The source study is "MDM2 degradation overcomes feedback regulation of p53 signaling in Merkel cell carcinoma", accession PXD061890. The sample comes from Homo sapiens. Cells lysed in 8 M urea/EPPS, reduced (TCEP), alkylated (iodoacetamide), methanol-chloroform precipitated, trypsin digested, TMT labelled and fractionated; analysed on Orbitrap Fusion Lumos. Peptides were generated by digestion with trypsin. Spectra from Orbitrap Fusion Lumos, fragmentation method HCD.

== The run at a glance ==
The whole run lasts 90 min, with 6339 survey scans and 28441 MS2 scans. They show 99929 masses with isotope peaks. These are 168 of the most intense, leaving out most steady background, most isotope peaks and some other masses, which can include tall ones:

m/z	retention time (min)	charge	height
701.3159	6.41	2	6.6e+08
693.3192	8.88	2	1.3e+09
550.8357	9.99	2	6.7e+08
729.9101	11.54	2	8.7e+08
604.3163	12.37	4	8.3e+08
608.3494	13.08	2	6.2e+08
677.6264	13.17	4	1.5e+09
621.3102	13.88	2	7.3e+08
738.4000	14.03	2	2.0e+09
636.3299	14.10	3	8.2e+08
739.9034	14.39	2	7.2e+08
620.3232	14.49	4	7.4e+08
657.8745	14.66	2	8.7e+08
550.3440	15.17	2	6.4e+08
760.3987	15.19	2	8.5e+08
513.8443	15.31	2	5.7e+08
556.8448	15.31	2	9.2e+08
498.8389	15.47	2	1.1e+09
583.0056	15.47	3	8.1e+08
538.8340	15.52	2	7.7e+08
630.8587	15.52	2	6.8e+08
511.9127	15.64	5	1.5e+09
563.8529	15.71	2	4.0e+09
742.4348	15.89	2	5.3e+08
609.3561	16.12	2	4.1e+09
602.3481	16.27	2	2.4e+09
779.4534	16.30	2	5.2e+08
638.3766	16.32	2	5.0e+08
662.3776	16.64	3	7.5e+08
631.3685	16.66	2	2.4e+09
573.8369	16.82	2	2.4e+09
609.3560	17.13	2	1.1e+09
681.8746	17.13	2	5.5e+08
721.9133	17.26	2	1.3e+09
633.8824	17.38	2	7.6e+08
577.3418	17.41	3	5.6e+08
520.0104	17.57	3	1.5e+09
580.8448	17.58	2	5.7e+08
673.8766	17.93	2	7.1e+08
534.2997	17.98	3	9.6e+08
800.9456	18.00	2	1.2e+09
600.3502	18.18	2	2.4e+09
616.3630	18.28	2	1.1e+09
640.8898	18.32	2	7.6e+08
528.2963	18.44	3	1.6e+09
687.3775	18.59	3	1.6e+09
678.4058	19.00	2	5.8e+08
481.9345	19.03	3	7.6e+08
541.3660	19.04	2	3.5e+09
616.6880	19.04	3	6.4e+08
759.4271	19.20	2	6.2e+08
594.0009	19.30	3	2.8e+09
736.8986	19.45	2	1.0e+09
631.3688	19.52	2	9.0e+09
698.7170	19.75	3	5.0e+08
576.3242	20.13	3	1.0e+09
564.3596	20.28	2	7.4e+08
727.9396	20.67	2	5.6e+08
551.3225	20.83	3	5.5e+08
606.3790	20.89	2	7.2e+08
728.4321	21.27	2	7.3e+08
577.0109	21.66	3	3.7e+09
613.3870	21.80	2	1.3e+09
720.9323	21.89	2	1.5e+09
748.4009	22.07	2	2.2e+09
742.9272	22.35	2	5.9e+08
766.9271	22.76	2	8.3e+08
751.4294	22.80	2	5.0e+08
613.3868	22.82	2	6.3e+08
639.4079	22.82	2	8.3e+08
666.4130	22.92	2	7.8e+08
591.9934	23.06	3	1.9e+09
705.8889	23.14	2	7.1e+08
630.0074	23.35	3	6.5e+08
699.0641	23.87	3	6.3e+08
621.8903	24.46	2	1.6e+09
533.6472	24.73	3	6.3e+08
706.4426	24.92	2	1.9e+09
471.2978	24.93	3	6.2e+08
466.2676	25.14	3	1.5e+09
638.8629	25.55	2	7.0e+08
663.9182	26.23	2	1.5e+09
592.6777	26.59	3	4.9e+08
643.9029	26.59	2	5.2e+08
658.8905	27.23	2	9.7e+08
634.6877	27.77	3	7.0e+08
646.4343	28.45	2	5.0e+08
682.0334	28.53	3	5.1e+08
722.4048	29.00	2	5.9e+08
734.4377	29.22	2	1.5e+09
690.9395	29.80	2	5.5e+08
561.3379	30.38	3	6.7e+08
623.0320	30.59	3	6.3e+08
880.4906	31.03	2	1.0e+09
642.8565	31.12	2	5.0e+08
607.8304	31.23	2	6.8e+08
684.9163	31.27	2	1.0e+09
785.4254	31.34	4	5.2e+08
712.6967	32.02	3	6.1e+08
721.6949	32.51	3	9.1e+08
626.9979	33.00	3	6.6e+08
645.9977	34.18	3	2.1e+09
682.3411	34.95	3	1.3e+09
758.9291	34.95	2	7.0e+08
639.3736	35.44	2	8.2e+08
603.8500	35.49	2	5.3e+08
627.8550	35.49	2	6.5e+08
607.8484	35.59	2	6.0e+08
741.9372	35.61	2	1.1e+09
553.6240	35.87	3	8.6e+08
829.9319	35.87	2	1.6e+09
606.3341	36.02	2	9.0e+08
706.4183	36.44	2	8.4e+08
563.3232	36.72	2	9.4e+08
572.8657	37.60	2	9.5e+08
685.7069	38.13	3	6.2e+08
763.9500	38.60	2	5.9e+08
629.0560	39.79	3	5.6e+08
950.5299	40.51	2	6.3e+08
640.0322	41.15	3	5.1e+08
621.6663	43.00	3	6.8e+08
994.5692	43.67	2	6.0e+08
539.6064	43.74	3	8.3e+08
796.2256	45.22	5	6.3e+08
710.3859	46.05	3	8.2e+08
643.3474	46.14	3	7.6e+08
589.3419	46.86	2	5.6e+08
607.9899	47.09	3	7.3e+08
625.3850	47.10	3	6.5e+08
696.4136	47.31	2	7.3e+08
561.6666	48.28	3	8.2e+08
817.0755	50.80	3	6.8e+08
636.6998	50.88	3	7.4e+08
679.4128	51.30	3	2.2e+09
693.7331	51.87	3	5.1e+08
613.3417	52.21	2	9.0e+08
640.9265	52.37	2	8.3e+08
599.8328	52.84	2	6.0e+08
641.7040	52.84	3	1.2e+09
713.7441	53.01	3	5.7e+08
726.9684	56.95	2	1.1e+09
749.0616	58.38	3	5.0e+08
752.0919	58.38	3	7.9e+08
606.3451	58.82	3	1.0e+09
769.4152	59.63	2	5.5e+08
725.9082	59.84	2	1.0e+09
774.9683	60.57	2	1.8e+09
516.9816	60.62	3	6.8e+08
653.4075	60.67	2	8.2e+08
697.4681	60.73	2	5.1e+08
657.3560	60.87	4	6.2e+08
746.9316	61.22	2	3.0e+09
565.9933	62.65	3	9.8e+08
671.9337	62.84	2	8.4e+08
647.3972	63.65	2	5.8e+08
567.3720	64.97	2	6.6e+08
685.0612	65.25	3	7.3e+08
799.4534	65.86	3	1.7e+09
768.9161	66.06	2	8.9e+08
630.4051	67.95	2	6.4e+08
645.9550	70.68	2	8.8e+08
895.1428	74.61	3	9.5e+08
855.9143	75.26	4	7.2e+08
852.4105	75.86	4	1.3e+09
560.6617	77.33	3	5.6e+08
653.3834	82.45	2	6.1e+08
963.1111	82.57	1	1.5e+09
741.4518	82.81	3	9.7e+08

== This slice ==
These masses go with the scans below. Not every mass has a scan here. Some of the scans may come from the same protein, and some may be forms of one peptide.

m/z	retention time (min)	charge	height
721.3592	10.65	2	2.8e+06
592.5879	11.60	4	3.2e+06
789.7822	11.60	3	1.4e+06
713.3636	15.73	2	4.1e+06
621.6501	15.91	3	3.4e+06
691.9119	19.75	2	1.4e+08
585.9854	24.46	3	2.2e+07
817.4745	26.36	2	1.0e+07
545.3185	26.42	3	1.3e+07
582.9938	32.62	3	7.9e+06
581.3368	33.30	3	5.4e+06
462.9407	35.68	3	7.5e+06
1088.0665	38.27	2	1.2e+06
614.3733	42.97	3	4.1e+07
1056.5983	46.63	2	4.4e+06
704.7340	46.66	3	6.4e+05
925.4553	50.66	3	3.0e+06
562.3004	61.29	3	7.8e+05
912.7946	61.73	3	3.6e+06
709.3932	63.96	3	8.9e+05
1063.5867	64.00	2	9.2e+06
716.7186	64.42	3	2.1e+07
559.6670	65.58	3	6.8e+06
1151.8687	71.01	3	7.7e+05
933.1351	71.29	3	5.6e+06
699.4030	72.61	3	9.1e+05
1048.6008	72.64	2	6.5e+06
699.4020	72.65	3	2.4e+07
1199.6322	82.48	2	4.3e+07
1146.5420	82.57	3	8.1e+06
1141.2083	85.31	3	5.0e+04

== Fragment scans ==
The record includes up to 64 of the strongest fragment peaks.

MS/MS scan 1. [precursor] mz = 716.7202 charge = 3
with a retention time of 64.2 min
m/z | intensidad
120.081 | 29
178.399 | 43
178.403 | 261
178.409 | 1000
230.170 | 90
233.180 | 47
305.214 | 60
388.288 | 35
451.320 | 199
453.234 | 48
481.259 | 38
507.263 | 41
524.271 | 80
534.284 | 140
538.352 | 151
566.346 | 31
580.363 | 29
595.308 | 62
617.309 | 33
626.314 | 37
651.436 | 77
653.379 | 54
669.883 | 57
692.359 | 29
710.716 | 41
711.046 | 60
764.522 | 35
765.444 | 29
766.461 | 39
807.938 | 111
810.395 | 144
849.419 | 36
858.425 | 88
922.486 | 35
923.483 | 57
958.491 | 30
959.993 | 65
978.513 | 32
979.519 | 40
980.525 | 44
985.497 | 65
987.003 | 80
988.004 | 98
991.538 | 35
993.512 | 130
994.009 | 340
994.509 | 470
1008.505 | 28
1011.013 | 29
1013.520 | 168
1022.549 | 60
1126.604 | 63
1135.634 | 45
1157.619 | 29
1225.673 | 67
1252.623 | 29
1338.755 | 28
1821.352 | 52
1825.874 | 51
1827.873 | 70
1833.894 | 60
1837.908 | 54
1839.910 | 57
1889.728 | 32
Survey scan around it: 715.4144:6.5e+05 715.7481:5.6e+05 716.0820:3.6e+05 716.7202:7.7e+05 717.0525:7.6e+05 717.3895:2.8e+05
Matched peaks: 120.081 is F immonium; 305.214 is tag ion; 451.320 is y1; 507.263 is y6^2; 534.284 is b2; 580.363 is y2; 669.883 is y9^2; 710.716 is precursor-18^3; 711.046 is precursor-17^3; 765.444 is y4; 807.938 is y11^2; 810.395 is b4; 923.483 is b5; 1013.520 is y6; 1022.549 is b6; 1126.604 is y7; 1135.634 is b7; 1225.673 is y8; 1338.755 is y9
Proposed sequence: (tmtpro)-NDFEIVLPENAEK(tmtpro) and a sodium ion in place of a proton (+21.982 Da), position not fixed by the fragments
Confidence: 90%
Protein: Cell division cycle 5-like protein (CDC5L, Q99459)

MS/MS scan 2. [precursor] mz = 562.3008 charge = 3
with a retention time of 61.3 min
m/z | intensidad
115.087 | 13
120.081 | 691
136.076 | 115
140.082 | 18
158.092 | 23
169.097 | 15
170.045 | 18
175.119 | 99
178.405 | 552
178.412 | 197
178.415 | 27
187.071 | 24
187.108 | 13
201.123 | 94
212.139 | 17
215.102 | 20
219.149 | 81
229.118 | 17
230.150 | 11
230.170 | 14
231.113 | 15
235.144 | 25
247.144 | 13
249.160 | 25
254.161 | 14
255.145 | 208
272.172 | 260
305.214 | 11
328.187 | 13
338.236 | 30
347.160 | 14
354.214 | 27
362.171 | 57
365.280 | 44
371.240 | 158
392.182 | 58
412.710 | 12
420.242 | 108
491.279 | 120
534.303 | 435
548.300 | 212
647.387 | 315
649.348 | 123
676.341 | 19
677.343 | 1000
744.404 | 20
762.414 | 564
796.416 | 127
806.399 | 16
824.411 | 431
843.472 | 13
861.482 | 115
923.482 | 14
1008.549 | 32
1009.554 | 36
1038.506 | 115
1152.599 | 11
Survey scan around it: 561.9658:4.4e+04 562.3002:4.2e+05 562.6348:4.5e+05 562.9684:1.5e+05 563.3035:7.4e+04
Matched peaks: 120.081 is F immonium; 136.076 is Y immonium; 158.092 is y1-17; 175.119 is y1; 187.071 is GE internal; 187.108 is VD-28 internal; 201.123 is DL-28 internal; 215.102 is VD internal; 219.149 is FV-28 internal; 229.118 is DL internal; 247.144 is FV internal; 254.161 is y2-18; 255.145 is y2-17; 272.172 is y2; 305.214 is tag ion; 328.187 is VDL internal; 354.214 is y3-17; 362.171 is FVD internal; 371.240 is y3; 392.182 is DLY internal; 420.242 is b1; 491.279 is b2; 534.303 is y4; 548.300 is b3; 647.387 is y5; 649.348 is a4; 677.343 is b4; 744.404 is y6-18; 762.414 is y6; 796.416 is a5; 806.399 is b5-18; 824.411 is b5; 843.472 is y7-18; 861.482 is y7; 923.482 is b6; 1008.549 is y8; 1009.554 is y8+i; 1038.506 is b7
Proposed sequence: (tmtpro)-DAGEFVDLYVPR
Confidence: 99%
Protein: Small ribosomal subunit protein eS21 (RPS21, P63220)

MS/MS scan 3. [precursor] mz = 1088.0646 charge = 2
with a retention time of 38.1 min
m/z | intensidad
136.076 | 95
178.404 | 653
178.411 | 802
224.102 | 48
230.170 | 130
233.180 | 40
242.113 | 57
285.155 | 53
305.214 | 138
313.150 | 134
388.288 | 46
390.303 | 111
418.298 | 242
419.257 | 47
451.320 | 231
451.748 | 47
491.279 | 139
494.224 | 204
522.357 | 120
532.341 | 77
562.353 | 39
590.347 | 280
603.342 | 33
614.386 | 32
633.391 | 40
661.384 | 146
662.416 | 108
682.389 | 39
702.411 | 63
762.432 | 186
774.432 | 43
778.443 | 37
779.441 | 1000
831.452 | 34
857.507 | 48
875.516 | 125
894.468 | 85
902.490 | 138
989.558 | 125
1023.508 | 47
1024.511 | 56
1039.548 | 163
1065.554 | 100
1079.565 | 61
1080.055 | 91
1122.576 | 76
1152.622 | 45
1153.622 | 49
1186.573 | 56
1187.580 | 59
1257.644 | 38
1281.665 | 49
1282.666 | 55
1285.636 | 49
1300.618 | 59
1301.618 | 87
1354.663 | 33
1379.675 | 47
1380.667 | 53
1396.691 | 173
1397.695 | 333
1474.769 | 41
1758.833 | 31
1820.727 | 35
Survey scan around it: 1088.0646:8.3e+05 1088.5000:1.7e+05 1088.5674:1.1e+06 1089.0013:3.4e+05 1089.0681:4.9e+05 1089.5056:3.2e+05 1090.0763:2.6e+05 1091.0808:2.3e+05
Matched peaks: 136.076 is Y immonium; 305.214 is tag ion; 390.303 is a1; 418.298 is b1; 451.320 is y1; 522.357 is y2; 532.341 is b2; 633.391 is a3; 661.384 is b3; 682.389 is y3; 762.432 is b4; 779.441 is y4; 857.507 is b5-18; 875.516 is b5; 894.468 is y5; 989.558 is b6; 1023.508 is y6; 1024.511 is y6+i; 1152.622 is b7; 1153.622 is b7+i; 1186.573 is y7; 1187.580 is y7+i; 1281.665 is b8; 1282.666 is b8+i; 1300.618 is y8; 1301.618 is y8+i; 1379.675 is b9-17; 1380.667 is b9-17+i; 1396.691 is b9
Proposed sequence: (tmtpro)-INETINYEDPC(cam)AK(tmtpro)
Confidence: 99%
Protein: Ran-binding protein 6 (RANBP6, O60518)

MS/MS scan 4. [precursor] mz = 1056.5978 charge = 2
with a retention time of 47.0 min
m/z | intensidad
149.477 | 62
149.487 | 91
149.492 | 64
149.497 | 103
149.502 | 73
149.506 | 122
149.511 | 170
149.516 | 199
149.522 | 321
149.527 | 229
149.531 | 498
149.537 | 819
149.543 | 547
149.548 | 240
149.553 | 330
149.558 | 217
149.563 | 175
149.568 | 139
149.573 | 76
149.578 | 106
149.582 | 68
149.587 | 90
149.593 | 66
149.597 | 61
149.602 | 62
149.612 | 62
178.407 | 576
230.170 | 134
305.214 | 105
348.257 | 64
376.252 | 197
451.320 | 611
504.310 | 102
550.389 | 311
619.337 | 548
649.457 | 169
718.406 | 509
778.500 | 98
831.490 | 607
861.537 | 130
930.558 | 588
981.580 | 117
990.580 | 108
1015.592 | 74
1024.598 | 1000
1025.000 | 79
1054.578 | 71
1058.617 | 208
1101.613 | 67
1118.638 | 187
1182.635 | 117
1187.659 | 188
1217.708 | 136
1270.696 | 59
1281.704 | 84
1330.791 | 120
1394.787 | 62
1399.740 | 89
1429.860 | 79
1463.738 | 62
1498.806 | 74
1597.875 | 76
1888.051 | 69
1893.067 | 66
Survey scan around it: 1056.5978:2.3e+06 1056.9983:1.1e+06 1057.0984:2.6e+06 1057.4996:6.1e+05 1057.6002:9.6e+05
Matched peaks: 305.214 is tag ion; 348.257 is a1; 376.252 is b1; 451.320 is y1; 504.310 is b2; 550.389 is y2; 619.337 is b3; 649.457 is y3; 718.406 is b4; 778.500 is y4; 831.490 is b5; 861.537 is y5-64; 930.558 is b6; 990.580 is y6-64; 1024.598 is precursor-64^2; 1054.578 is y6; 1058.617 is b7; 1118.638 is y7-64; 1182.635 is y7; 1187.659 is b8; 1217.708 is y8-64; 1270.696 is b9-64; 1281.704 is y8; 1330.791 is y9-64; 1394.787 is y9; 1399.740 is b10-64; 1429.860 is y10-64; 1463.738 is b10; 1498.806 is b11-64; 1597.875 is b12-64
Proposed sequence: (tmtpro)-AQDVLVQEM(ox)EVVK(tmtpro)
Confidence: 99%
Protein: Cell division cycle 5-like protein (CDC5L, Q99459)

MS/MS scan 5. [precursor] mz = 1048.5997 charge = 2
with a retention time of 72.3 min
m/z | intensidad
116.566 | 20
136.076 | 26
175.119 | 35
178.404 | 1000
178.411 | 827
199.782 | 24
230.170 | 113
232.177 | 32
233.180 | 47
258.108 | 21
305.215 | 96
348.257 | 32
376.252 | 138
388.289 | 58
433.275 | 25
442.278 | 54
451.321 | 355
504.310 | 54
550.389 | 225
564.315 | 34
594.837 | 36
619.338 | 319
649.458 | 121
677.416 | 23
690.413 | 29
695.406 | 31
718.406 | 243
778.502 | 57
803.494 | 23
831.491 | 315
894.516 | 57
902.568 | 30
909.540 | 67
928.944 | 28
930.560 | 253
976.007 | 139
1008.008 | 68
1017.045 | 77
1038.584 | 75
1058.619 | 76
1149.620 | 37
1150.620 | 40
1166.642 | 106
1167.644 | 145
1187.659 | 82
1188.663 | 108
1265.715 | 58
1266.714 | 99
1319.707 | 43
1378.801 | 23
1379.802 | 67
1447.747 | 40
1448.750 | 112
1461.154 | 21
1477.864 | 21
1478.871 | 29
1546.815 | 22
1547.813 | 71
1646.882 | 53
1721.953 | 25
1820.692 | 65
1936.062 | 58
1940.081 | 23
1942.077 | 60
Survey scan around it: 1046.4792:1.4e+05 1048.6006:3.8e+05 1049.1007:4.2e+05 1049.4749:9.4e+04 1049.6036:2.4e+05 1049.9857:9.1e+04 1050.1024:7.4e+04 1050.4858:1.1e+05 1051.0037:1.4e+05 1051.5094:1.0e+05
Relative to scan 4, the neutral mass is about 16.00 Da lighter. The peaks in common include scan 4's b5, b6, b7, b8, y1, y2, y3 and y4. Shifted by that mass: scan 4's b10 to 1447.747, y6 to 1038.584, y7 to 1166.642, y8 to 1265.715, y9 to 1378.801.
Matched peaks: 258.108 is QE internal; 305.215 is tag ion; 348.257 is a1; 376.252 is b1; 451.321 is y1; 504.310 is b2; 550.389 is y2; 619.338 is b3; 649.458 is y3; 690.413 is a4; 718.406 is b4; 778.502 is y4; 803.494 is a5; 831.491 is b5; 902.568 is a6; 909.540 is y5; 930.560 is b6; 1038.584 is y6; 1058.619 is b7; 1149.620 is y7-17; 1150.620 is y7-17+i; 1166.642 is y7; 1167.644 is y7+i; 1187.659 is b8; 1188.663 is b8+i; 1265.715 is y8; 1378.801 is y9; 1447.747 is b10; 1477.864 is y10; 1478.871 is y10+i; 1546.815 is b11
Proposed sequence: (tmtpro)-AQDVLVQEMEVVK(tmtpro)
Confidence: 99%
Protein: Cell division cycle 5-like protein (CDC5L, Q99459)

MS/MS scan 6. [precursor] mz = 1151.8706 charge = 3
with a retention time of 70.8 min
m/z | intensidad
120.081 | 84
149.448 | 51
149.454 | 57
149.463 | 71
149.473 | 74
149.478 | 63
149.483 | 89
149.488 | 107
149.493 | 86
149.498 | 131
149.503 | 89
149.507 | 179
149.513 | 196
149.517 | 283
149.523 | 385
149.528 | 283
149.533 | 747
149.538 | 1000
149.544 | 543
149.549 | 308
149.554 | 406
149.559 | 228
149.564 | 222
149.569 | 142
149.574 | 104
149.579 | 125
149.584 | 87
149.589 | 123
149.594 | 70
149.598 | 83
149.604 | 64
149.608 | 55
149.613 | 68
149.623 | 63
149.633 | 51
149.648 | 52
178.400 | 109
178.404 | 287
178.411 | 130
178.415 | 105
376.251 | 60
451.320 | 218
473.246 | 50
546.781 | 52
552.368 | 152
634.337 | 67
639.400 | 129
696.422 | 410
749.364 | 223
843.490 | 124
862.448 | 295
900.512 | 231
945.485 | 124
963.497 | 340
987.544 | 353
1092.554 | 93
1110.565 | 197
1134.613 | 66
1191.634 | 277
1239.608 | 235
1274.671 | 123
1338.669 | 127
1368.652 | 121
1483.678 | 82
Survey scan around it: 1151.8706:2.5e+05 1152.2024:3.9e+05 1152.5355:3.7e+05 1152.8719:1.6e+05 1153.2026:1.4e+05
Matched peaks: 120.081 is F immonium; 376.251 is b1; 451.320 is y1; 552.368 is y2; 634.337 is b3; 639.400 is y3; 696.422 is y4; 749.364 is b4; 843.490 is y5; 862.448 is b5; 900.512 is y6; 945.485 is b6-18; 963.497 is b6; 987.544 is y7; 1092.554 is b7-18; 1110.565 is b7; 1134.613 is y8; 1191.634 is y9; 1239.608 is b8; 1274.671 is y10-64; 1338.669 is y10; 1368.652 is b9; 1483.678 is b10
Proposed sequence: (tmtpro)-AEEDLTFEEDDEM(ox)AAVM(ox)GFSGFGSTK(tmtpro)
Confidence: 99%
Protein: Zinc finger matrin-type protein 2 (ZMAT2, Q96NC0)

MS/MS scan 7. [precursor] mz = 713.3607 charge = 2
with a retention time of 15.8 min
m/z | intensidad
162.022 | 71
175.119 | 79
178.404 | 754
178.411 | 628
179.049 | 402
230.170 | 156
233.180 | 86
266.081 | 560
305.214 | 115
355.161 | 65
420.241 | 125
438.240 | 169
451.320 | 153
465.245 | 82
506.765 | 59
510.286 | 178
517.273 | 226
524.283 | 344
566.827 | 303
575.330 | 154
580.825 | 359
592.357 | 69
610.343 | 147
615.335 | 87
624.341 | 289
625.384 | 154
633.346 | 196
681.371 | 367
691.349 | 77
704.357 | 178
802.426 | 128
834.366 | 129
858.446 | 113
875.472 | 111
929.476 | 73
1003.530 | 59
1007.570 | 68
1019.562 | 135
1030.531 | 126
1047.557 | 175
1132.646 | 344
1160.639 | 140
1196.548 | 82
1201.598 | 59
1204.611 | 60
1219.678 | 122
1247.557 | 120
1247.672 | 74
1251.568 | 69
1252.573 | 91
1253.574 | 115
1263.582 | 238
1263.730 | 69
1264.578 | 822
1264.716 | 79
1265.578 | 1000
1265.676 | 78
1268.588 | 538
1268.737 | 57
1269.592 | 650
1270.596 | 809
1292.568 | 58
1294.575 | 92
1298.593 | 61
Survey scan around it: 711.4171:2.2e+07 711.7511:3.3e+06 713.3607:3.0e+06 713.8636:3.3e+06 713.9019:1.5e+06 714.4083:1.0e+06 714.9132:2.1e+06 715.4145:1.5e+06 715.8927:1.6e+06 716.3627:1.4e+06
Matched peaks: 179.049 is y1; 266.081 is y2; 305.214 is tag ion; 355.161 is PGEA internal; 438.240 is b5^2; 465.245 is b6-17^2; 524.283 is b7^2; 575.330 is b2-17; 580.825 is b8^2; 592.357 is b2; 615.335 is b9-18^2; 624.341 is b9^2; 704.357 is precursor-18^2; 834.366 is y8; 858.446 is b5-17; 875.472 is b5; 929.476 is b6-17; 1019.562 is a7; 1030.531 is b7-17; 1047.557 is b7; 1132.646 is a8; 1160.639 is b8; 1219.678 is a9; 1247.672 is b9
Proposed sequence: (tmtpro)-MRPGEATLSC(cam)
Confidence: 99%
Protein: tRNA (guanine-N(7)-)-methyltransferase non-catalytic subunit WDR4 (WDR4, P57081)

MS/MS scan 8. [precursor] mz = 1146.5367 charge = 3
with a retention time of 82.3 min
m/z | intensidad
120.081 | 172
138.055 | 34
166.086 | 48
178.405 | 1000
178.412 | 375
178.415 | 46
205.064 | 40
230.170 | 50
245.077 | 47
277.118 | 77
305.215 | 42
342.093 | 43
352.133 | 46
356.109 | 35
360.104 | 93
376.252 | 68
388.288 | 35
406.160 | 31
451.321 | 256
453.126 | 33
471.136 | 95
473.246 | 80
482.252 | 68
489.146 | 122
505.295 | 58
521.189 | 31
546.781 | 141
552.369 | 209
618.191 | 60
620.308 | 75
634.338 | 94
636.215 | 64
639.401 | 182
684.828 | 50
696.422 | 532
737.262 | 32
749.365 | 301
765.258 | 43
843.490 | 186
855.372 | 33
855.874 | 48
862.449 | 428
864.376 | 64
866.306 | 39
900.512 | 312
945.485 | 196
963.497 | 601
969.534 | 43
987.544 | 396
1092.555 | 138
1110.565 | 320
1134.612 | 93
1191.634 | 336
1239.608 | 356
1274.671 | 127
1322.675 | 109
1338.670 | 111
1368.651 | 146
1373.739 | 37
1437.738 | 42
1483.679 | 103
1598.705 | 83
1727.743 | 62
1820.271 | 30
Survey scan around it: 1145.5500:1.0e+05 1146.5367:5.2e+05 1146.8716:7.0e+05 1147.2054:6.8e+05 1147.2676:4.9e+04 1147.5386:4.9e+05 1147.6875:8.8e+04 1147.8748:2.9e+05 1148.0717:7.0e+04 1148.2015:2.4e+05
Relative to scan 6, this peptide measures about 16.00 Da lighter. The peaks in common include that scan's y3, y4, y5, y6, y7, y8, y9 and y10.
Matched peaks: 120.081 is F immonium; 205.064 is M(ox)G internal; 245.077 is ED internal; 277.118 is FE internal; 305.215 is tag ion; 342.093 is EDD-18 internal; 352.133 is M(ox)GF internal; 360.104 is EDD internal; 376.252 is b1; 406.160 is FEE internal; 451.321 is y1; 489.146 is EEDD internal; 505.295 is b2; 521.189 is FEED internal; 552.369 is y2; 634.338 is b3; 639.401 is y3; 696.422 is y4; 749.365 is b4; 843.490 is y5; 862.449 is b5; 900.512 is y6; 945.485 is b6-18; 963.497 is b6; 969.534 is y7-18; 987.544 is y7; 1092.555 is b7-18; 1110.565 is b7; 1134.612 is y8; 1191.634 is y9; 1239.608 is b8; 1274.671 is y10-64; 1338.670 is y10; 1368.651 is b9; 1373.739 is y11-64; 1437.738 is y11; 1483.679 is b10; 1598.705 is b11; 1727.743 is b12
Proposed sequence: (tmtpro)-AEEDLTFEEDDEMAAVM(ox)GFSGFGSTK(tmtpro)
Confidence: 90%
Next best: (tmtpro)-AEEDLTFEEDDEM(ox)AAVMGFSGFGSTK(tmtpro) (5%)
Positional isomers that this scan does not fully resolve.
Protein: Zinc finger matrin-type protein 2 (ZMAT2, Q96NC0)

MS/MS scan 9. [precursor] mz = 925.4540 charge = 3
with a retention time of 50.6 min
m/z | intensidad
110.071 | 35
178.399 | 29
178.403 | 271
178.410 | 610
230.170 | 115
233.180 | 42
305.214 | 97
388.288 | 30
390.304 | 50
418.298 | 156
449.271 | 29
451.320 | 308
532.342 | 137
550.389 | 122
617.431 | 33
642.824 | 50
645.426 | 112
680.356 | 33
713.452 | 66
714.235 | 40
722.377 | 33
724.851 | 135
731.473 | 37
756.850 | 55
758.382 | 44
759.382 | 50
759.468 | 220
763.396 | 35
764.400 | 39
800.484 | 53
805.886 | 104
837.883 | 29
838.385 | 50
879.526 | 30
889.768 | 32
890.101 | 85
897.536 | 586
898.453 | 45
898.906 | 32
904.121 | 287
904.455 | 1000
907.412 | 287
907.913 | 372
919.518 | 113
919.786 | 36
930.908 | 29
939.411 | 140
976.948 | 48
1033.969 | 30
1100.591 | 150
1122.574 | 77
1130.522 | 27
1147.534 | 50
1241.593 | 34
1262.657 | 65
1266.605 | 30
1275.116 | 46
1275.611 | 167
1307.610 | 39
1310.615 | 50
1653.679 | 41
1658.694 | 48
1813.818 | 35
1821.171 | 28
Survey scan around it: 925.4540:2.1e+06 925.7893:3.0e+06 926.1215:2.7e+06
Matched peaks: 305.214 is tag ion; 390.304 is a1; 418.298 is b1; 449.271 is y5^2; 451.320 is y1; 532.342 is b2; 550.389 is y2; 617.431 is a3; 645.426 is b3; 713.452 is y3; 731.473 is a4; 759.468 is b4; 800.484 is y4; 879.526 is y5-18; 897.536 is y5; 904.121 is precursor-64^3; 919.786 is precursor-17^3; 1122.574 is b7; 1262.657 is y8; 1813.818 is b14-64
Proposed sequence: (tmtpro)-LNINPEDGM(ox)ADYSDPSYVK(tmtpro), carrying a sodium ion in place of a proton (+21.982 Da) at an undetermined site
Confidence: 90%
Protein: Cell division cycle 5-like protein (CDC5L, Q99459)

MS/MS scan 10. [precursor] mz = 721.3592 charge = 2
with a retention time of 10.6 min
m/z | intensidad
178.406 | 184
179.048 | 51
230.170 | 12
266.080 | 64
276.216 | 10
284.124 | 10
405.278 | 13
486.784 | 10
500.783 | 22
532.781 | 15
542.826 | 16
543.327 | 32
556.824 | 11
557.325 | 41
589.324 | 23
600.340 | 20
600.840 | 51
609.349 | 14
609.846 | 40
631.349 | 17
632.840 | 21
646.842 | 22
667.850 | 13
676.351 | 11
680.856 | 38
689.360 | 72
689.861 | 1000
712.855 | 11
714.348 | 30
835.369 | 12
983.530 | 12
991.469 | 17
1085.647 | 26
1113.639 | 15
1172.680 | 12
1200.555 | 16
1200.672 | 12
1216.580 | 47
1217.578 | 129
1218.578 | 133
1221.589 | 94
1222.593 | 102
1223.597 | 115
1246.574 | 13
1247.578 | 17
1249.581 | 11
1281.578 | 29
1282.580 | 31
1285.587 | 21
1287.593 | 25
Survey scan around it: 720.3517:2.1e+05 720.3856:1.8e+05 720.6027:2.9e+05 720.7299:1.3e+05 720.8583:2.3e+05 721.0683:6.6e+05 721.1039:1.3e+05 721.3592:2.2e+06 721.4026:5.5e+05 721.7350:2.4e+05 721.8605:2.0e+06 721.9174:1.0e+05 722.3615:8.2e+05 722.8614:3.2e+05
Matched peaks: 179.048 is y1; 266.080 is y2; 689.360 is precursor-64^2; 712.855 is precursor-17^2
Proposed sequence: (tmtpro)-M(ox)RPGEATLSC(cam)
Confidence: 60%
Next best: anything else (40%)
Protein: tRNA (guanine-N(7)-)-methyltransferase non-catalytic subunit WDR4 (WDR4, P57081), if the peptide is right

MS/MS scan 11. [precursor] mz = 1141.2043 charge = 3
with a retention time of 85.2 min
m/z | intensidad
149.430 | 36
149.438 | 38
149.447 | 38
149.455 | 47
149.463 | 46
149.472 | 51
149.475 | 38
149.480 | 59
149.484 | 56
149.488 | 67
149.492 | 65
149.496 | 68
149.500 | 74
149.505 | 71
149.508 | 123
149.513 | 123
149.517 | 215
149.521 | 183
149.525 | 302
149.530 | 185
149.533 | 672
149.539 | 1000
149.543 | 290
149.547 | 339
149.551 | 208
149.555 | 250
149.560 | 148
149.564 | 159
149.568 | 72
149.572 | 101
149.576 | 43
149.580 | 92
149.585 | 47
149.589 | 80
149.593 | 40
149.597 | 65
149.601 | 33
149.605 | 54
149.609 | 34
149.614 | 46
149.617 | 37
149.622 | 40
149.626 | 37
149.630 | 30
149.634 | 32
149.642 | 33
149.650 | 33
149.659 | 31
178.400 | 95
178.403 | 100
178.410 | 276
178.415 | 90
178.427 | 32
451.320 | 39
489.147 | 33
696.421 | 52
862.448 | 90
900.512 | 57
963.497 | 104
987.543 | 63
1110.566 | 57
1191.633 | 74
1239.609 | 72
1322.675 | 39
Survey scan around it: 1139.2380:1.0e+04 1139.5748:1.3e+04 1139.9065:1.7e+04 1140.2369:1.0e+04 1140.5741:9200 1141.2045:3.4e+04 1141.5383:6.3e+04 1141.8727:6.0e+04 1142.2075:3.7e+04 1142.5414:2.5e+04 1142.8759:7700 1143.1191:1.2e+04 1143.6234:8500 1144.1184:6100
Compared with scan 8, the neutral mass is about 16.00 Da lighter. Shared peaks include scan 8's b6, b7, b8, y1, y4, y6, y7 and y9. Shifted by that mass: that scan's y10 to 1322.675.
Matched peaks: 451.320 is y1; 696.421 is y4; 862.448 is b5; 900.512 is y6; 963.497 is b6; 987.543 is y7; 1110.566 is b7; 1191.633 is y9; 1239.609 is b8; 1322.675 is y10
Proposed sequence: (tmtpro)-AEEDLTFEEDDEMAAVMGFSGFGSTK(tmtpro)
Confidence: 90%
Protein: Zinc finger matrin-type protein 2 (ZMAT2, Q96NC0)

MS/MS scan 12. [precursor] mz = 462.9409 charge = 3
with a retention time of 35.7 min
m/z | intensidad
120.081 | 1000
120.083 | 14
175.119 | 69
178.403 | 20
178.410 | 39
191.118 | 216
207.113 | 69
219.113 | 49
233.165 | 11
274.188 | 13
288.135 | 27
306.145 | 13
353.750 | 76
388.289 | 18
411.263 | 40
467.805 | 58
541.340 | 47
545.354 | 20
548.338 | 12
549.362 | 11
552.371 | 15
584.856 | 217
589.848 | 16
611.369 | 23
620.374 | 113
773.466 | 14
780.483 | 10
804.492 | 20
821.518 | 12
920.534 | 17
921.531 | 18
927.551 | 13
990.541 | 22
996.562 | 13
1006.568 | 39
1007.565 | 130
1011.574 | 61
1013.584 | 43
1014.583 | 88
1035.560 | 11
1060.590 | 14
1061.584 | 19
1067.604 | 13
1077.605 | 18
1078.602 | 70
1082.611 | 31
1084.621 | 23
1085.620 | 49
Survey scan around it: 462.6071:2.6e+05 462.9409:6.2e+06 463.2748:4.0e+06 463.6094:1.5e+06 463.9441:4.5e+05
Matched peaks: 120.081 is F immonium; 175.119 is y1; 191.118 is a2; 219.113 is b2; 274.188 is y2; 288.135 is b3-18; 306.145 is b3; 353.750 is y3^2; 411.263 is y4^2; 467.805 is y5^2; 541.340 is y6^2; 548.338 is DK(tmtpro) internal; 584.856 is y7^2; 611.369 is y8-18^2; 620.374 is y8^2; 804.492 is y4-17; 821.518 is y4
Proposed sequence: FASFIDK(tmtpro)VR
Confidence: 99%
Protein: Keratin, type II cytoskeletal 1 (KRT1, P04264) (or a close relative)

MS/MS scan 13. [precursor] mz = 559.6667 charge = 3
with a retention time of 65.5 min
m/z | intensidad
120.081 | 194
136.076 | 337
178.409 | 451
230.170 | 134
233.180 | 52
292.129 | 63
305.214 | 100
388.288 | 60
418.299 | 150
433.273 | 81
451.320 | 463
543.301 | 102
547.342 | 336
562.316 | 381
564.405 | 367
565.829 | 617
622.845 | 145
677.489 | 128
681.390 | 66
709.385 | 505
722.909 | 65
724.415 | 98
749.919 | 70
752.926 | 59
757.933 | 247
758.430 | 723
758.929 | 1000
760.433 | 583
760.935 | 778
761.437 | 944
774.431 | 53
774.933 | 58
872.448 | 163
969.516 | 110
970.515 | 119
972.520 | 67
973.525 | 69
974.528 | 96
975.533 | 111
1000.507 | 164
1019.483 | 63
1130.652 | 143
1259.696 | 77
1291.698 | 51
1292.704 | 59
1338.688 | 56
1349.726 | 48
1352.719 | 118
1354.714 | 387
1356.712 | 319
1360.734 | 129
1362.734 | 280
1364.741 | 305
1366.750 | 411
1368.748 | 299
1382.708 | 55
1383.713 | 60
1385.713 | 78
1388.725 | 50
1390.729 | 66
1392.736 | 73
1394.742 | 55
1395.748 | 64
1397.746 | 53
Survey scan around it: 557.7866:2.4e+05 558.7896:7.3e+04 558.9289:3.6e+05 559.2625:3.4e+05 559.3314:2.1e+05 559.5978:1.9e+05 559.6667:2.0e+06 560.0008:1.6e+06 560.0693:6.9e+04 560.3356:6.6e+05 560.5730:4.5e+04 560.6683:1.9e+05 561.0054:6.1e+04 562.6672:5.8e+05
Matched peaks: 120.081 is F immonium; 136.076 is Y immonium; 305.214 is tag ion; 433.273 is b1; 451.320 is y1; 562.316 is b2; 564.405 is y2; 677.489 is y3; 681.390 is a3; 709.385 is b3; 872.448 is b4; 1000.507 is b5
Proposed sequence: (tmtpro)-QEFYQLLK(tmtpro)
Confidence: 99%
Protein: Ran-binding protein 6 (RANBP6, O60518)

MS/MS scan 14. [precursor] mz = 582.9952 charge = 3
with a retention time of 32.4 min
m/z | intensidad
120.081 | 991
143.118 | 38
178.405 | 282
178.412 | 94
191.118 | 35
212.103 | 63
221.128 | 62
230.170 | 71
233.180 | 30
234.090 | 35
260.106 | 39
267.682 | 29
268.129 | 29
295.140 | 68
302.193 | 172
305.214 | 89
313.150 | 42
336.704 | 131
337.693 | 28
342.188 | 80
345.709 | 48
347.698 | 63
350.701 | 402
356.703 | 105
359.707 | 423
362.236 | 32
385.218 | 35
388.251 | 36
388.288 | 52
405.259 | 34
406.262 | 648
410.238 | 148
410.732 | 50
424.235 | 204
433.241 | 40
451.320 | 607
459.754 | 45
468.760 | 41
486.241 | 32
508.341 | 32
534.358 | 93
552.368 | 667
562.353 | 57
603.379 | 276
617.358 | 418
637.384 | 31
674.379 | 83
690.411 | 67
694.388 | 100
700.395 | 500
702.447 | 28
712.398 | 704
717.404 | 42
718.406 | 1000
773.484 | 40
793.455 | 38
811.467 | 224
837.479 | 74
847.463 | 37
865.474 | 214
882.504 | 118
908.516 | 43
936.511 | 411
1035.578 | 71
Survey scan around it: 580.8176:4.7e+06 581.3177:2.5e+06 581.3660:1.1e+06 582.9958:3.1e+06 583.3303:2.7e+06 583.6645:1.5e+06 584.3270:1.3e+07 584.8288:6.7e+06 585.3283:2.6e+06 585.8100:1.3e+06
Matched peaks: 120.081 is F immonium; 212.103 is PN internal; 260.106 is VC(cam) internal; 267.682 is y2-18^2; 295.140 is PNT-18 internal; 305.214 is tag ion; 313.150 is PNT internal; 347.698 is y3-18^2; 356.703 is y3^2; 406.262 is b1; 433.241 is y5-17^2; 451.320 is y1; 534.358 is y2-18; 552.368 is y2; 617.358 is b3; 690.411 is a4; 694.388 is y3-18; 700.395 is b4-18; 712.398 is y3; 718.406 is b4; 793.455 is y4-18; 811.467 is y4; 837.479 is a5; 847.463 is b5-18; 865.474 is b5; 882.504 is y5; 908.516 is a6; 936.511 is b6; 1035.578 is b7
Proposed sequence: (tmtpro)-TPNTFAVC(cam)TK(tmtpro)
Confidence: 99%
Protein: Kinesin-like protein KIF1B (KIF1B, O60333)

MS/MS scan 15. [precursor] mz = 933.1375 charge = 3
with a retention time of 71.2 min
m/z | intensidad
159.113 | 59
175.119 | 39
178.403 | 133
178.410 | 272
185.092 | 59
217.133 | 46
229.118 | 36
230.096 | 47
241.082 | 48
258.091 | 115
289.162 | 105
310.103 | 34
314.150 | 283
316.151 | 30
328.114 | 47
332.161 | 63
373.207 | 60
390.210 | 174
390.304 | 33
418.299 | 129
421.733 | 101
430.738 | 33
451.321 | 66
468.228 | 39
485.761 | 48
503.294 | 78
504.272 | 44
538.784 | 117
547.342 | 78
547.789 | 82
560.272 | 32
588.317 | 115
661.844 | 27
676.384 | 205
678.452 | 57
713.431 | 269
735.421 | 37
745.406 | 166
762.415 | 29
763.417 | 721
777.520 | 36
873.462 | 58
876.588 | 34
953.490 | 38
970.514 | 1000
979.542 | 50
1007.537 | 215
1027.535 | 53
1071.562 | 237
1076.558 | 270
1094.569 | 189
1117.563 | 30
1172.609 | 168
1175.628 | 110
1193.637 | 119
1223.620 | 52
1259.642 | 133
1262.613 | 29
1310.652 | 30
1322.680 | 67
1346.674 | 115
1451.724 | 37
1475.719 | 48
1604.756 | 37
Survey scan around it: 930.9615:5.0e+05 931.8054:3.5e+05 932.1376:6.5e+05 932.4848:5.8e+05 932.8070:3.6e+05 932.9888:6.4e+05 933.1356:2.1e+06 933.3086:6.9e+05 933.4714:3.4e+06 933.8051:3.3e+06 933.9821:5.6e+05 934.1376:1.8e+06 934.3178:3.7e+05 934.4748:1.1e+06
Matched peaks: 175.119 is y1; 185.092 is SP internal; 229.118 is VE internal; 230.096 is PC(cam)-28 internal; 258.091 is PC(cam) internal; 289.162 is y3; 314.150 is SPF-18 internal; 316.151 is SVE internal; 332.161 is SPF internal; 390.210 is y4; 390.304 is a1; 418.299 is b1; 468.228 is PC(cam)PL internal; 485.761 is y9^2; 503.294 is y5; 547.342 is b2; 560.272 is PFSVE internal; 676.384 is b3; 713.431 is y7; 735.421 is a4; 745.406 is b4-18; 763.417 is b4; 873.462 is y8; 953.490 is y9-17; 970.514 is y9; 979.542 is a6; 1007.537 is b6; 1071.562 is y10; 1076.558 is b7-18; 1094.569 is b7; 1172.609 is y11; 1175.628 is b8-18; 1193.637 is b8; 1259.642 is y12; 1322.680 is b9; 1346.674 is y13; 1451.724 is b10; 1475.719 is y14; 1604.756 is y15
Proposed sequence: (tmtpro)-IEESPFSVEESSTTPC(cam)PLLTGGR
Confidence: 99%
Protein: Splicing factor, suppressor of white-apricot homolog (SFSWAP, Q12872)

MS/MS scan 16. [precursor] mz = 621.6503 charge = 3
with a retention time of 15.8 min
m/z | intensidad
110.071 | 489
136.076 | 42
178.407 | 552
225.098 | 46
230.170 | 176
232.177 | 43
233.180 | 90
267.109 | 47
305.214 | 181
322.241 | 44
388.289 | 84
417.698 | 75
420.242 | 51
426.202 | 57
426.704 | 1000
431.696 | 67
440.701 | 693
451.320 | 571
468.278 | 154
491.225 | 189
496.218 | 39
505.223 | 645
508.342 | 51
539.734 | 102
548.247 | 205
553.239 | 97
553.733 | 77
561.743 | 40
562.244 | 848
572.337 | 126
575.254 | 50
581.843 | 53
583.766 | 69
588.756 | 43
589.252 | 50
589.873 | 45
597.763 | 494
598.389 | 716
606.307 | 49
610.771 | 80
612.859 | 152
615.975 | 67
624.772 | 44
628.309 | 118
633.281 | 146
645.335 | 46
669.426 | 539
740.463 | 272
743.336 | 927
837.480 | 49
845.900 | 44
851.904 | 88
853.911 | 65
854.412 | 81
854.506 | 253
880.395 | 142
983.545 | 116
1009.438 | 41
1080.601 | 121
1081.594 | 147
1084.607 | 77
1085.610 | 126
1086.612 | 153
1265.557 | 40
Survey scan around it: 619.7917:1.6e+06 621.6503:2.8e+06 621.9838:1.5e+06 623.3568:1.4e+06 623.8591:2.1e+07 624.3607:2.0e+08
Matched peaks: 110.071 is H immonium; 136.076 is Y immonium; 267.109 is HE internal; 305.214 is tag ion; 431.696 is b4-18^2; 440.701 is b4^2; 451.320 is y1; 468.278 is b1; 496.218 is b5-18^2; 505.223 is b5^2; 553.239 is b6-18^2; 553.733 is b6-17^2; 562.244 is b6^2; 588.756 is b7-18^2; 589.252 is b7-17^2; 597.763 is b7^2; 598.389 is y2; 615.975 is precursor-17^3; 624.772 is b8-17^2; 628.309 is b2; 633.281 is b8^2; 669.426 is y3; 740.463 is y4; 743.336 is b3; 837.480 is y5-17; 854.506 is y5; 880.395 is b4; 983.545 is y6; 1009.438 is b5; 1265.557 is b8
Proposed sequence: (tmtpro)-YC(cam)DHENAAFK(tmtpro)
Confidence: 99%
Protein: Torsin-1A-interacting protein 1 (TOR1AIP1, Q5JTV8) (or a close relative)

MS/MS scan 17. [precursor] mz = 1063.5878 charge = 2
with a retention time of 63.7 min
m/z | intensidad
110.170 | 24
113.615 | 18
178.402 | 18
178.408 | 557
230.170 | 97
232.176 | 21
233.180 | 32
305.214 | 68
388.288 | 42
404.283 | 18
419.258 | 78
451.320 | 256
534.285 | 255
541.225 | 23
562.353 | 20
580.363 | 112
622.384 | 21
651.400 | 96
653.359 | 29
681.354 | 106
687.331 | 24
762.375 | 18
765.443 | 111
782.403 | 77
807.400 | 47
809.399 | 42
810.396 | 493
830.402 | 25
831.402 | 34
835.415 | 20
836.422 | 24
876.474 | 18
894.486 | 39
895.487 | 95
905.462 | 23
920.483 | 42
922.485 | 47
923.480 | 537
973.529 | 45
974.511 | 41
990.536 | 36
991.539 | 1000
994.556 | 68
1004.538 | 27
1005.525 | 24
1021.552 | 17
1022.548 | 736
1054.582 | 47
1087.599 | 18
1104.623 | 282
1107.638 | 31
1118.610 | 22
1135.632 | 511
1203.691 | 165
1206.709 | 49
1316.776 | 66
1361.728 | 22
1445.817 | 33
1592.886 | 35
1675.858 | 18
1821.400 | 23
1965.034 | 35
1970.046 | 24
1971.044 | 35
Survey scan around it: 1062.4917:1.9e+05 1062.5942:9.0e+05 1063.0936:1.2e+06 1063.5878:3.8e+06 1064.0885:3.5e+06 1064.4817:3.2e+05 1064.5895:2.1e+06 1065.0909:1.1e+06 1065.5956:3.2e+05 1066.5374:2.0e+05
Compared with scan 1, the neutral mass is about 21.98 Da lighter. The peaks in common include that scan's b2, b4, b5, b6, b7, y1, y2 and y4. Moved by the same mass: scan 1's y6 to 991.539, y7 to 1104.623, y8 to 1203.691, y9 to 1316.776.
Matched peaks: 305.214 is tag ion; 419.258 is b1; 451.320 is y1; 534.285 is b2; 541.225 is PENAE internal; 562.353 is y2-18; 580.363 is y2; 651.400 is y3; 653.359 is a3; 681.354 is b3; 765.443 is y4; 782.403 is a4; 810.396 is b4; 876.474 is y5-18; 894.486 is y5; 895.487 is a5; 905.462 is b5-18; 923.480 is b5; 973.529 is y6-18; 974.511 is y6-17; 991.539 is y6; 994.556 is a6; 1004.538 is b6-18; 1005.525 is b6-17; 1022.548 is b6; 1054.582 is precursor-18^2; 1087.599 is y7-17; 1104.623 is y7; 1107.638 is a7; 1118.610 is b7-17; 1135.632 is b7; 1203.691 is y8; 1316.776 is y9; 1361.728 is b9; 1445.817 is y10; 1592.886 is y11; 1675.858 is b12
Proposed sequence: (tmtpro)-NDFEIVLPENAEK(tmtpro)
Confidence: 99%
Protein: Cell division cycle 5-like protein (CDC5L, Q99459)

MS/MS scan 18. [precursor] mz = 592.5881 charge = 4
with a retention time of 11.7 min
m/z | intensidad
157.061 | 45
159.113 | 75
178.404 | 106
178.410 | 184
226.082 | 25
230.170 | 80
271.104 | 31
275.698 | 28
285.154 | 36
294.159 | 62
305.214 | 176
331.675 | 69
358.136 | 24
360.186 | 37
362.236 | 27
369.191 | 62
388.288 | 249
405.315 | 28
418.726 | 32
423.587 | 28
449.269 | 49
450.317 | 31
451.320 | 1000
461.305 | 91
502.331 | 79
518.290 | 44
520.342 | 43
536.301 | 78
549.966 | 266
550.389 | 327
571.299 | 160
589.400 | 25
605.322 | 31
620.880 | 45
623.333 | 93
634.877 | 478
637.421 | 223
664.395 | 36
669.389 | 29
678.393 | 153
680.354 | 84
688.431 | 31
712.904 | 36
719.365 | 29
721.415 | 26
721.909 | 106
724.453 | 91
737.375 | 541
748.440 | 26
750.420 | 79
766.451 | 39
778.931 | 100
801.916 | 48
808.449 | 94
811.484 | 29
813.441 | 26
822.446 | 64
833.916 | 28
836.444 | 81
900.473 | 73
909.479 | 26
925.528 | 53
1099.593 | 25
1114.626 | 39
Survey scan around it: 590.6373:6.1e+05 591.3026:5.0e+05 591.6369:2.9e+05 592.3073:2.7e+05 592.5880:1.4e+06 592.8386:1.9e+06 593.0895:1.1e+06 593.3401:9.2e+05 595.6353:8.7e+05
Matched peaks: 275.698 is y2^2; 305.214 is tag ion; 362.236 is b1; 449.269 is b2; 451.320 is y1; 502.331 is K(tmtpro)S-18 internal; 518.290 is b3-18; 520.342 is K(tmtpro)S internal; 536.301 is b3; 550.389 is y2; 589.400 is GVK(tmtpro) internal; 605.322 is b4-18; 623.333 is b4; 634.877 is b8^2; 637.421 is y3; 664.395 is K(tmtpro)SSG internal; 669.389 is b9-18^2; 678.393 is b9^2; 680.354 is b5; 712.904 is b10-18^2; 719.365 is b6-18; 721.909 is b10^2; 724.453 is y4; 737.375 is b6; 750.420 is b11^2; 766.451 is y10^2; 778.931 is b12^2; 808.449 is a7; 811.484 is y5; 813.441 is b13-18^2; 822.446 is b13^2; 836.444 is b7; 900.473 is b15-18^2; 909.479 is b15^2; 925.528 is y7; 1099.593 is y9
Proposed sequence: (tmtpro)-GSSSGGVK(tmtpro)SSGGSSSVK(tmtpro)
Confidence: 99%
Protein: Keratin, type II cytoskeletal 1 (KRT1, P04264) (or a close relative)

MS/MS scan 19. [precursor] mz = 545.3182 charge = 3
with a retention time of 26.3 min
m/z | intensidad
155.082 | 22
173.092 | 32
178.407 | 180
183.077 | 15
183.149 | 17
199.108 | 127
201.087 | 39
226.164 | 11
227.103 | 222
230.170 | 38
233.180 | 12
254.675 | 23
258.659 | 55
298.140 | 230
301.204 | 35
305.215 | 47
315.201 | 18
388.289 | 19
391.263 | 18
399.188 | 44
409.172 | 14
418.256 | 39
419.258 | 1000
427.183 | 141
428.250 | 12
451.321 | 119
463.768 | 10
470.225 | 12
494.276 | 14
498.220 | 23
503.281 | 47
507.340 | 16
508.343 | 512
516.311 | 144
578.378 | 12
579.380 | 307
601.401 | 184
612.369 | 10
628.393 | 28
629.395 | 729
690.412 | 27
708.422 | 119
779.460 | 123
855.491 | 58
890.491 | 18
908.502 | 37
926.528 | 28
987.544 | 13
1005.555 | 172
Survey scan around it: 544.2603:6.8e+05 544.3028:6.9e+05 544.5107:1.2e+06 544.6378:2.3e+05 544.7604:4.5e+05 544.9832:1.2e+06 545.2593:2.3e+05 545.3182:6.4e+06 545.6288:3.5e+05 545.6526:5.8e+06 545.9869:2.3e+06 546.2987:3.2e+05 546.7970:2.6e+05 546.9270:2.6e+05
Matched peaks: 173.092 is EA-28 internal; 183.077 is EA-18 internal; 199.108 is PE-28 internal; 201.087 is EA internal; 226.164 is y1^2; 227.103 is PE internal; 254.675 is y2^2; 298.140 is PEA internal; 305.215 is tag ion; 391.263 is a1; 419.258 is b1; 427.183 is PEAE internal; 451.321 is y1; 494.276 is y7-18^2; 498.220 is PEAEA internal; 503.281 is y7^2; 508.343 is y2; 516.311 is b2; 579.380 is y3; 601.401 is a3; 612.369 is b3-17; 629.395 is b3; 690.412 is y4-18; 708.422 is y4; 779.460 is y5; 855.491 is b5; 890.491 is y6-18; 908.502 is y6; 926.528 is b6; 987.544 is y7-18; 1005.555 is y7
Proposed sequence: (tmtpro)-NPLPEAEAGK(tmtpro)
Confidence: 99%
Protein: Splicing factor, suppressor of white-apricot homolog (SFSWAP, Q12872)

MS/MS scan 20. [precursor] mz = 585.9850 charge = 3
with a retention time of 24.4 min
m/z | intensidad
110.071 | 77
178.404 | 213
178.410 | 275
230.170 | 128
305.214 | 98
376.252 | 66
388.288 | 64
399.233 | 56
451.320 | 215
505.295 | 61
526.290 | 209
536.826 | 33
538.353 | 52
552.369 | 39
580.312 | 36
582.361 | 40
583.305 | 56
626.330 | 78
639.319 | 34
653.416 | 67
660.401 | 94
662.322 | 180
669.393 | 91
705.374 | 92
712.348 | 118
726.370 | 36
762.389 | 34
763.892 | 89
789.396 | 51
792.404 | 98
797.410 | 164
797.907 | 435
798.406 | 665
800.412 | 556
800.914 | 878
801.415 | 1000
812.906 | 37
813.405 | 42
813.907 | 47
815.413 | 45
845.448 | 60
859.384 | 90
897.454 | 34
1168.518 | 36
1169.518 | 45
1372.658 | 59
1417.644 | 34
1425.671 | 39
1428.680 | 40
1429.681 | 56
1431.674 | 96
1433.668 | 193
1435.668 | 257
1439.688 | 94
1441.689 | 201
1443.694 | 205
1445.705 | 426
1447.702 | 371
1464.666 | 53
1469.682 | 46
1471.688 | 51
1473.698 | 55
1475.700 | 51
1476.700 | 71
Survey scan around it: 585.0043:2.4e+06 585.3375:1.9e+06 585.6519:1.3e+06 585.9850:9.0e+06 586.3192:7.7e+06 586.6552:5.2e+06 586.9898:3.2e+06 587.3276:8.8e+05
Matched peaks: none
Proposed sequence: unassigned

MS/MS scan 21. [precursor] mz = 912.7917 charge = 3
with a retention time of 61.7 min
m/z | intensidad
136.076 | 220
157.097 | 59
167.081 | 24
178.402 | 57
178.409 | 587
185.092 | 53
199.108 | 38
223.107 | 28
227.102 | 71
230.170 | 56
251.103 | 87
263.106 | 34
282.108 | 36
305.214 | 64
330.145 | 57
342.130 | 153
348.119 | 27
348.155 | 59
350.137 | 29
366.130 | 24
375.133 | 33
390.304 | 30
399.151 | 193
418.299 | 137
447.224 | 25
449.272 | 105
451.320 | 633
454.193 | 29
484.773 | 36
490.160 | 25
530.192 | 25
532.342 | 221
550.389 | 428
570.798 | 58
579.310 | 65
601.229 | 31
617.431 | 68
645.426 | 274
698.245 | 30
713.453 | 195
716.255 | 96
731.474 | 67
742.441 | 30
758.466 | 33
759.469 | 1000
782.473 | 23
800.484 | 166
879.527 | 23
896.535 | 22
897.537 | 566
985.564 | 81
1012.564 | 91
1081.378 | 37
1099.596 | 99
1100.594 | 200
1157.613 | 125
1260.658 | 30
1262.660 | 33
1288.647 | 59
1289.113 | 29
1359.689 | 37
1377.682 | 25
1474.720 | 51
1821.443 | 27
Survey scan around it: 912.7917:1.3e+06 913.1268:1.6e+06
Against scan 9, this peptide measures about 37.99 Da lighter. Recurring here: scan 9's b4, y1, y2, y3, y4, y5, y5^2 and y8.
Matched peaks: 136.076 is Y immonium; 157.097 is PS-28 internal; 167.081 is PS-18 internal; 185.092 is PS internal; 199.108 is PE-28 internal; 223.107 is YS-28 internal; 227.102 is PE internal; 251.103 is YS internal; 305.214 is tag ion; 330.145 is PSY-18 internal; 342.130 is PED internal; 348.119 is DYS-18 internal; 348.155 is PSY internal; 350.137 is ADY internal; 366.130 is DYS internal; 375.133 is DGMA internal; 390.304 is a1; 399.151 is PEDG internal; 418.299 is b1; 447.224 is PSYV internal; 449.272 is y5^2; 451.320 is y1; 530.192 is PEDGM internal; 532.342 is b2; 550.389 is y2; 601.229 is PEDGMA internal; 617.431 is a3; 645.426 is b3; 713.453 is y3; 731.474 is a4; 742.441 is b4-17; 759.469 is b4; 782.473 is y4-18; 800.484 is y4; 879.527 is y5-18; 897.537 is y5; 985.564 is b6; 1012.564 is y6; 1099.596 is y7; 1100.594 is b7; 1157.613 is b8; 1260.658 is a9; 1262.660 is y8; 1288.647 is b9; 1359.689 is b10; 1377.682 is y9; 1474.720 is b11
Proposed sequence: (tmtpro)-LNINPEDGMADYSDPSYVK(tmtpro)
Confidence: 99%
Protein: Cell division cycle 5-like protein (CDC5L, Q99459)

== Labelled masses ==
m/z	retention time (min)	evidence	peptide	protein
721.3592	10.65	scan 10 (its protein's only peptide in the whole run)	(tmtpro)-M(ox)RPGEATLSC(cam) (uncertain)	WDR4, if the peptide is right (rests on one peptide)
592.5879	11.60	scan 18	(tmtpro)-GSSSGGVK(tmtpro)SSGGSSSVK(tmtpro)	KRT1 (or a close relative)
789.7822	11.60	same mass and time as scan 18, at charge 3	(tmtpro)-GSSSGGVK(tmtpro)SSGGSSSVK(tmtpro)	KRT1 (or a close relative)
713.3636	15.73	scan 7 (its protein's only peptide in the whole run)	(tmtpro)-MRPGEATLSC(cam)	WDR4 (rests on one peptide)
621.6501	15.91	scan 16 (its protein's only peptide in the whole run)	(tmtpro)-YC(cam)DHENAAFK(tmtpro)	TOR1AIP1 (or a close relative) (rests on one peptide)
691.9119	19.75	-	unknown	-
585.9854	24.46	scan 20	unknown	-
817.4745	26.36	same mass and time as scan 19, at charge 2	(tmtpro)-NPLPEAEAGK(tmtpro)	SFSWAP
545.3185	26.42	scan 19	(tmtpro)-NPLPEAEAGK(tmtpro)	SFSWAP
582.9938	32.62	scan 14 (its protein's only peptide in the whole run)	(tmtpro)-TPNTFAVC(cam)TK(tmtpro)	KIF1B (rests on one peptide)
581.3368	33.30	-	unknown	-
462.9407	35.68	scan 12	FASFIDK(tmtpro)VR	KRT1 (or a close relative)
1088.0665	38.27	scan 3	(tmtpro)-INETINYEDPC(cam)AK(tmtpro)	RANBP6
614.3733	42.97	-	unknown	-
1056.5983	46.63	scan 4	(tmtpro)-AQDVLVQEM(ox)EVVK(tmtpro)	CDC5L
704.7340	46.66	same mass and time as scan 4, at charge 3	(tmtpro)-AQDVLVQEM(ox)EVVK(tmtpro)	CDC5L
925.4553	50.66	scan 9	(tmtpro)-LNINPEDGM(ox)ADYSDPSYVK(tmtpro) and a sodium ion in place of a proton (+21.982 Da), position not fixed by the fragments	CDC5L
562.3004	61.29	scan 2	(tmtpro)-DAGEFVDLYVPR	RPS21
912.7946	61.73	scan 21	(tmtpro)-LNINPEDGMADYSDPSYVK(tmtpro)	CDC5L
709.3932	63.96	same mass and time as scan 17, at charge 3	(tmtpro)-NDFEIVLPENAEK(tmtpro)	CDC5L
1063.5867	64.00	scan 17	(tmtpro)-NDFEIVLPENAEK(tmtpro)	CDC5L
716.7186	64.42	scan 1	(tmtpro)-NDFEIVLPENAEK(tmtpro) plus a sodium ion in place of a proton (+21.982 Da), site not determined	CDC5L
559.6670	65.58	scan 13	(tmtpro)-QEFYQLLK(tmtpro)	RANBP6
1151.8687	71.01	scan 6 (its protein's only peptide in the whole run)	(tmtpro)-AEEDLTFEEDDEM(ox)AAVM(ox)GFSGFGSTK(tmtpro)	ZMAT2 (rests on one peptide)
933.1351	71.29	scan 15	(tmtpro)-IEESPFSVEESSTTPC(cam)PLLTGGR	SFSWAP
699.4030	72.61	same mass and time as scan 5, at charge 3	(tmtpro)-AQDVLVQEMEVVK(tmtpro)	CDC5L
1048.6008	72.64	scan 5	(tmtpro)-AQDVLVQEMEVVK(tmtpro)	CDC5L
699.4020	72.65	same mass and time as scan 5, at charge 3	(tmtpro)-AQDVLVQEMEVVK(tmtpro)	CDC5L
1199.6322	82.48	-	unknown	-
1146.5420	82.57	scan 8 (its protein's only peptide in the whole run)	(tmtpro)-AEEDLTFEEDDEMAAVM(ox)GFSGFGSTK(tmtpro) (site uncertain)	ZMAT2 (rests on one peptide)
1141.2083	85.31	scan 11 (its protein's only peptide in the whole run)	(tmtpro)-AEEDLTFEEDDEMAAVMGFSGFGSTK(tmtpro)	ZMAT2 (rests on one peptide)

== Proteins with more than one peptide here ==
- Scans 1, 4, 5, 9, 17 and 21: 3 peptides of Cell division cycle 5-like protein (CDC5L, Q99459). These scans cover residues 448-466, 488-500 and 632-644 of its 802 residues.
- Scans 3 and 13: 2 peptides of Ran-binding protein 6 (RANBP6, O60518). These scans cover residues 17-24 and 1055-1067 of its 1105 residues.
- Scans 12 and 18: 2 peptides of Keratin, type II cytoskeletal 1 (KRT1, P04264). These scans cover residues 191-199 and 617-633 of its 644 residues. 1 of the peptides could also come from a close relative.
- Scans 15 and 19: 2 peptides of Splicing factor, suppressor of white-apricot homolog (SFSWAP, Q12872). These scans cover residues 696-728 of its 951 residues.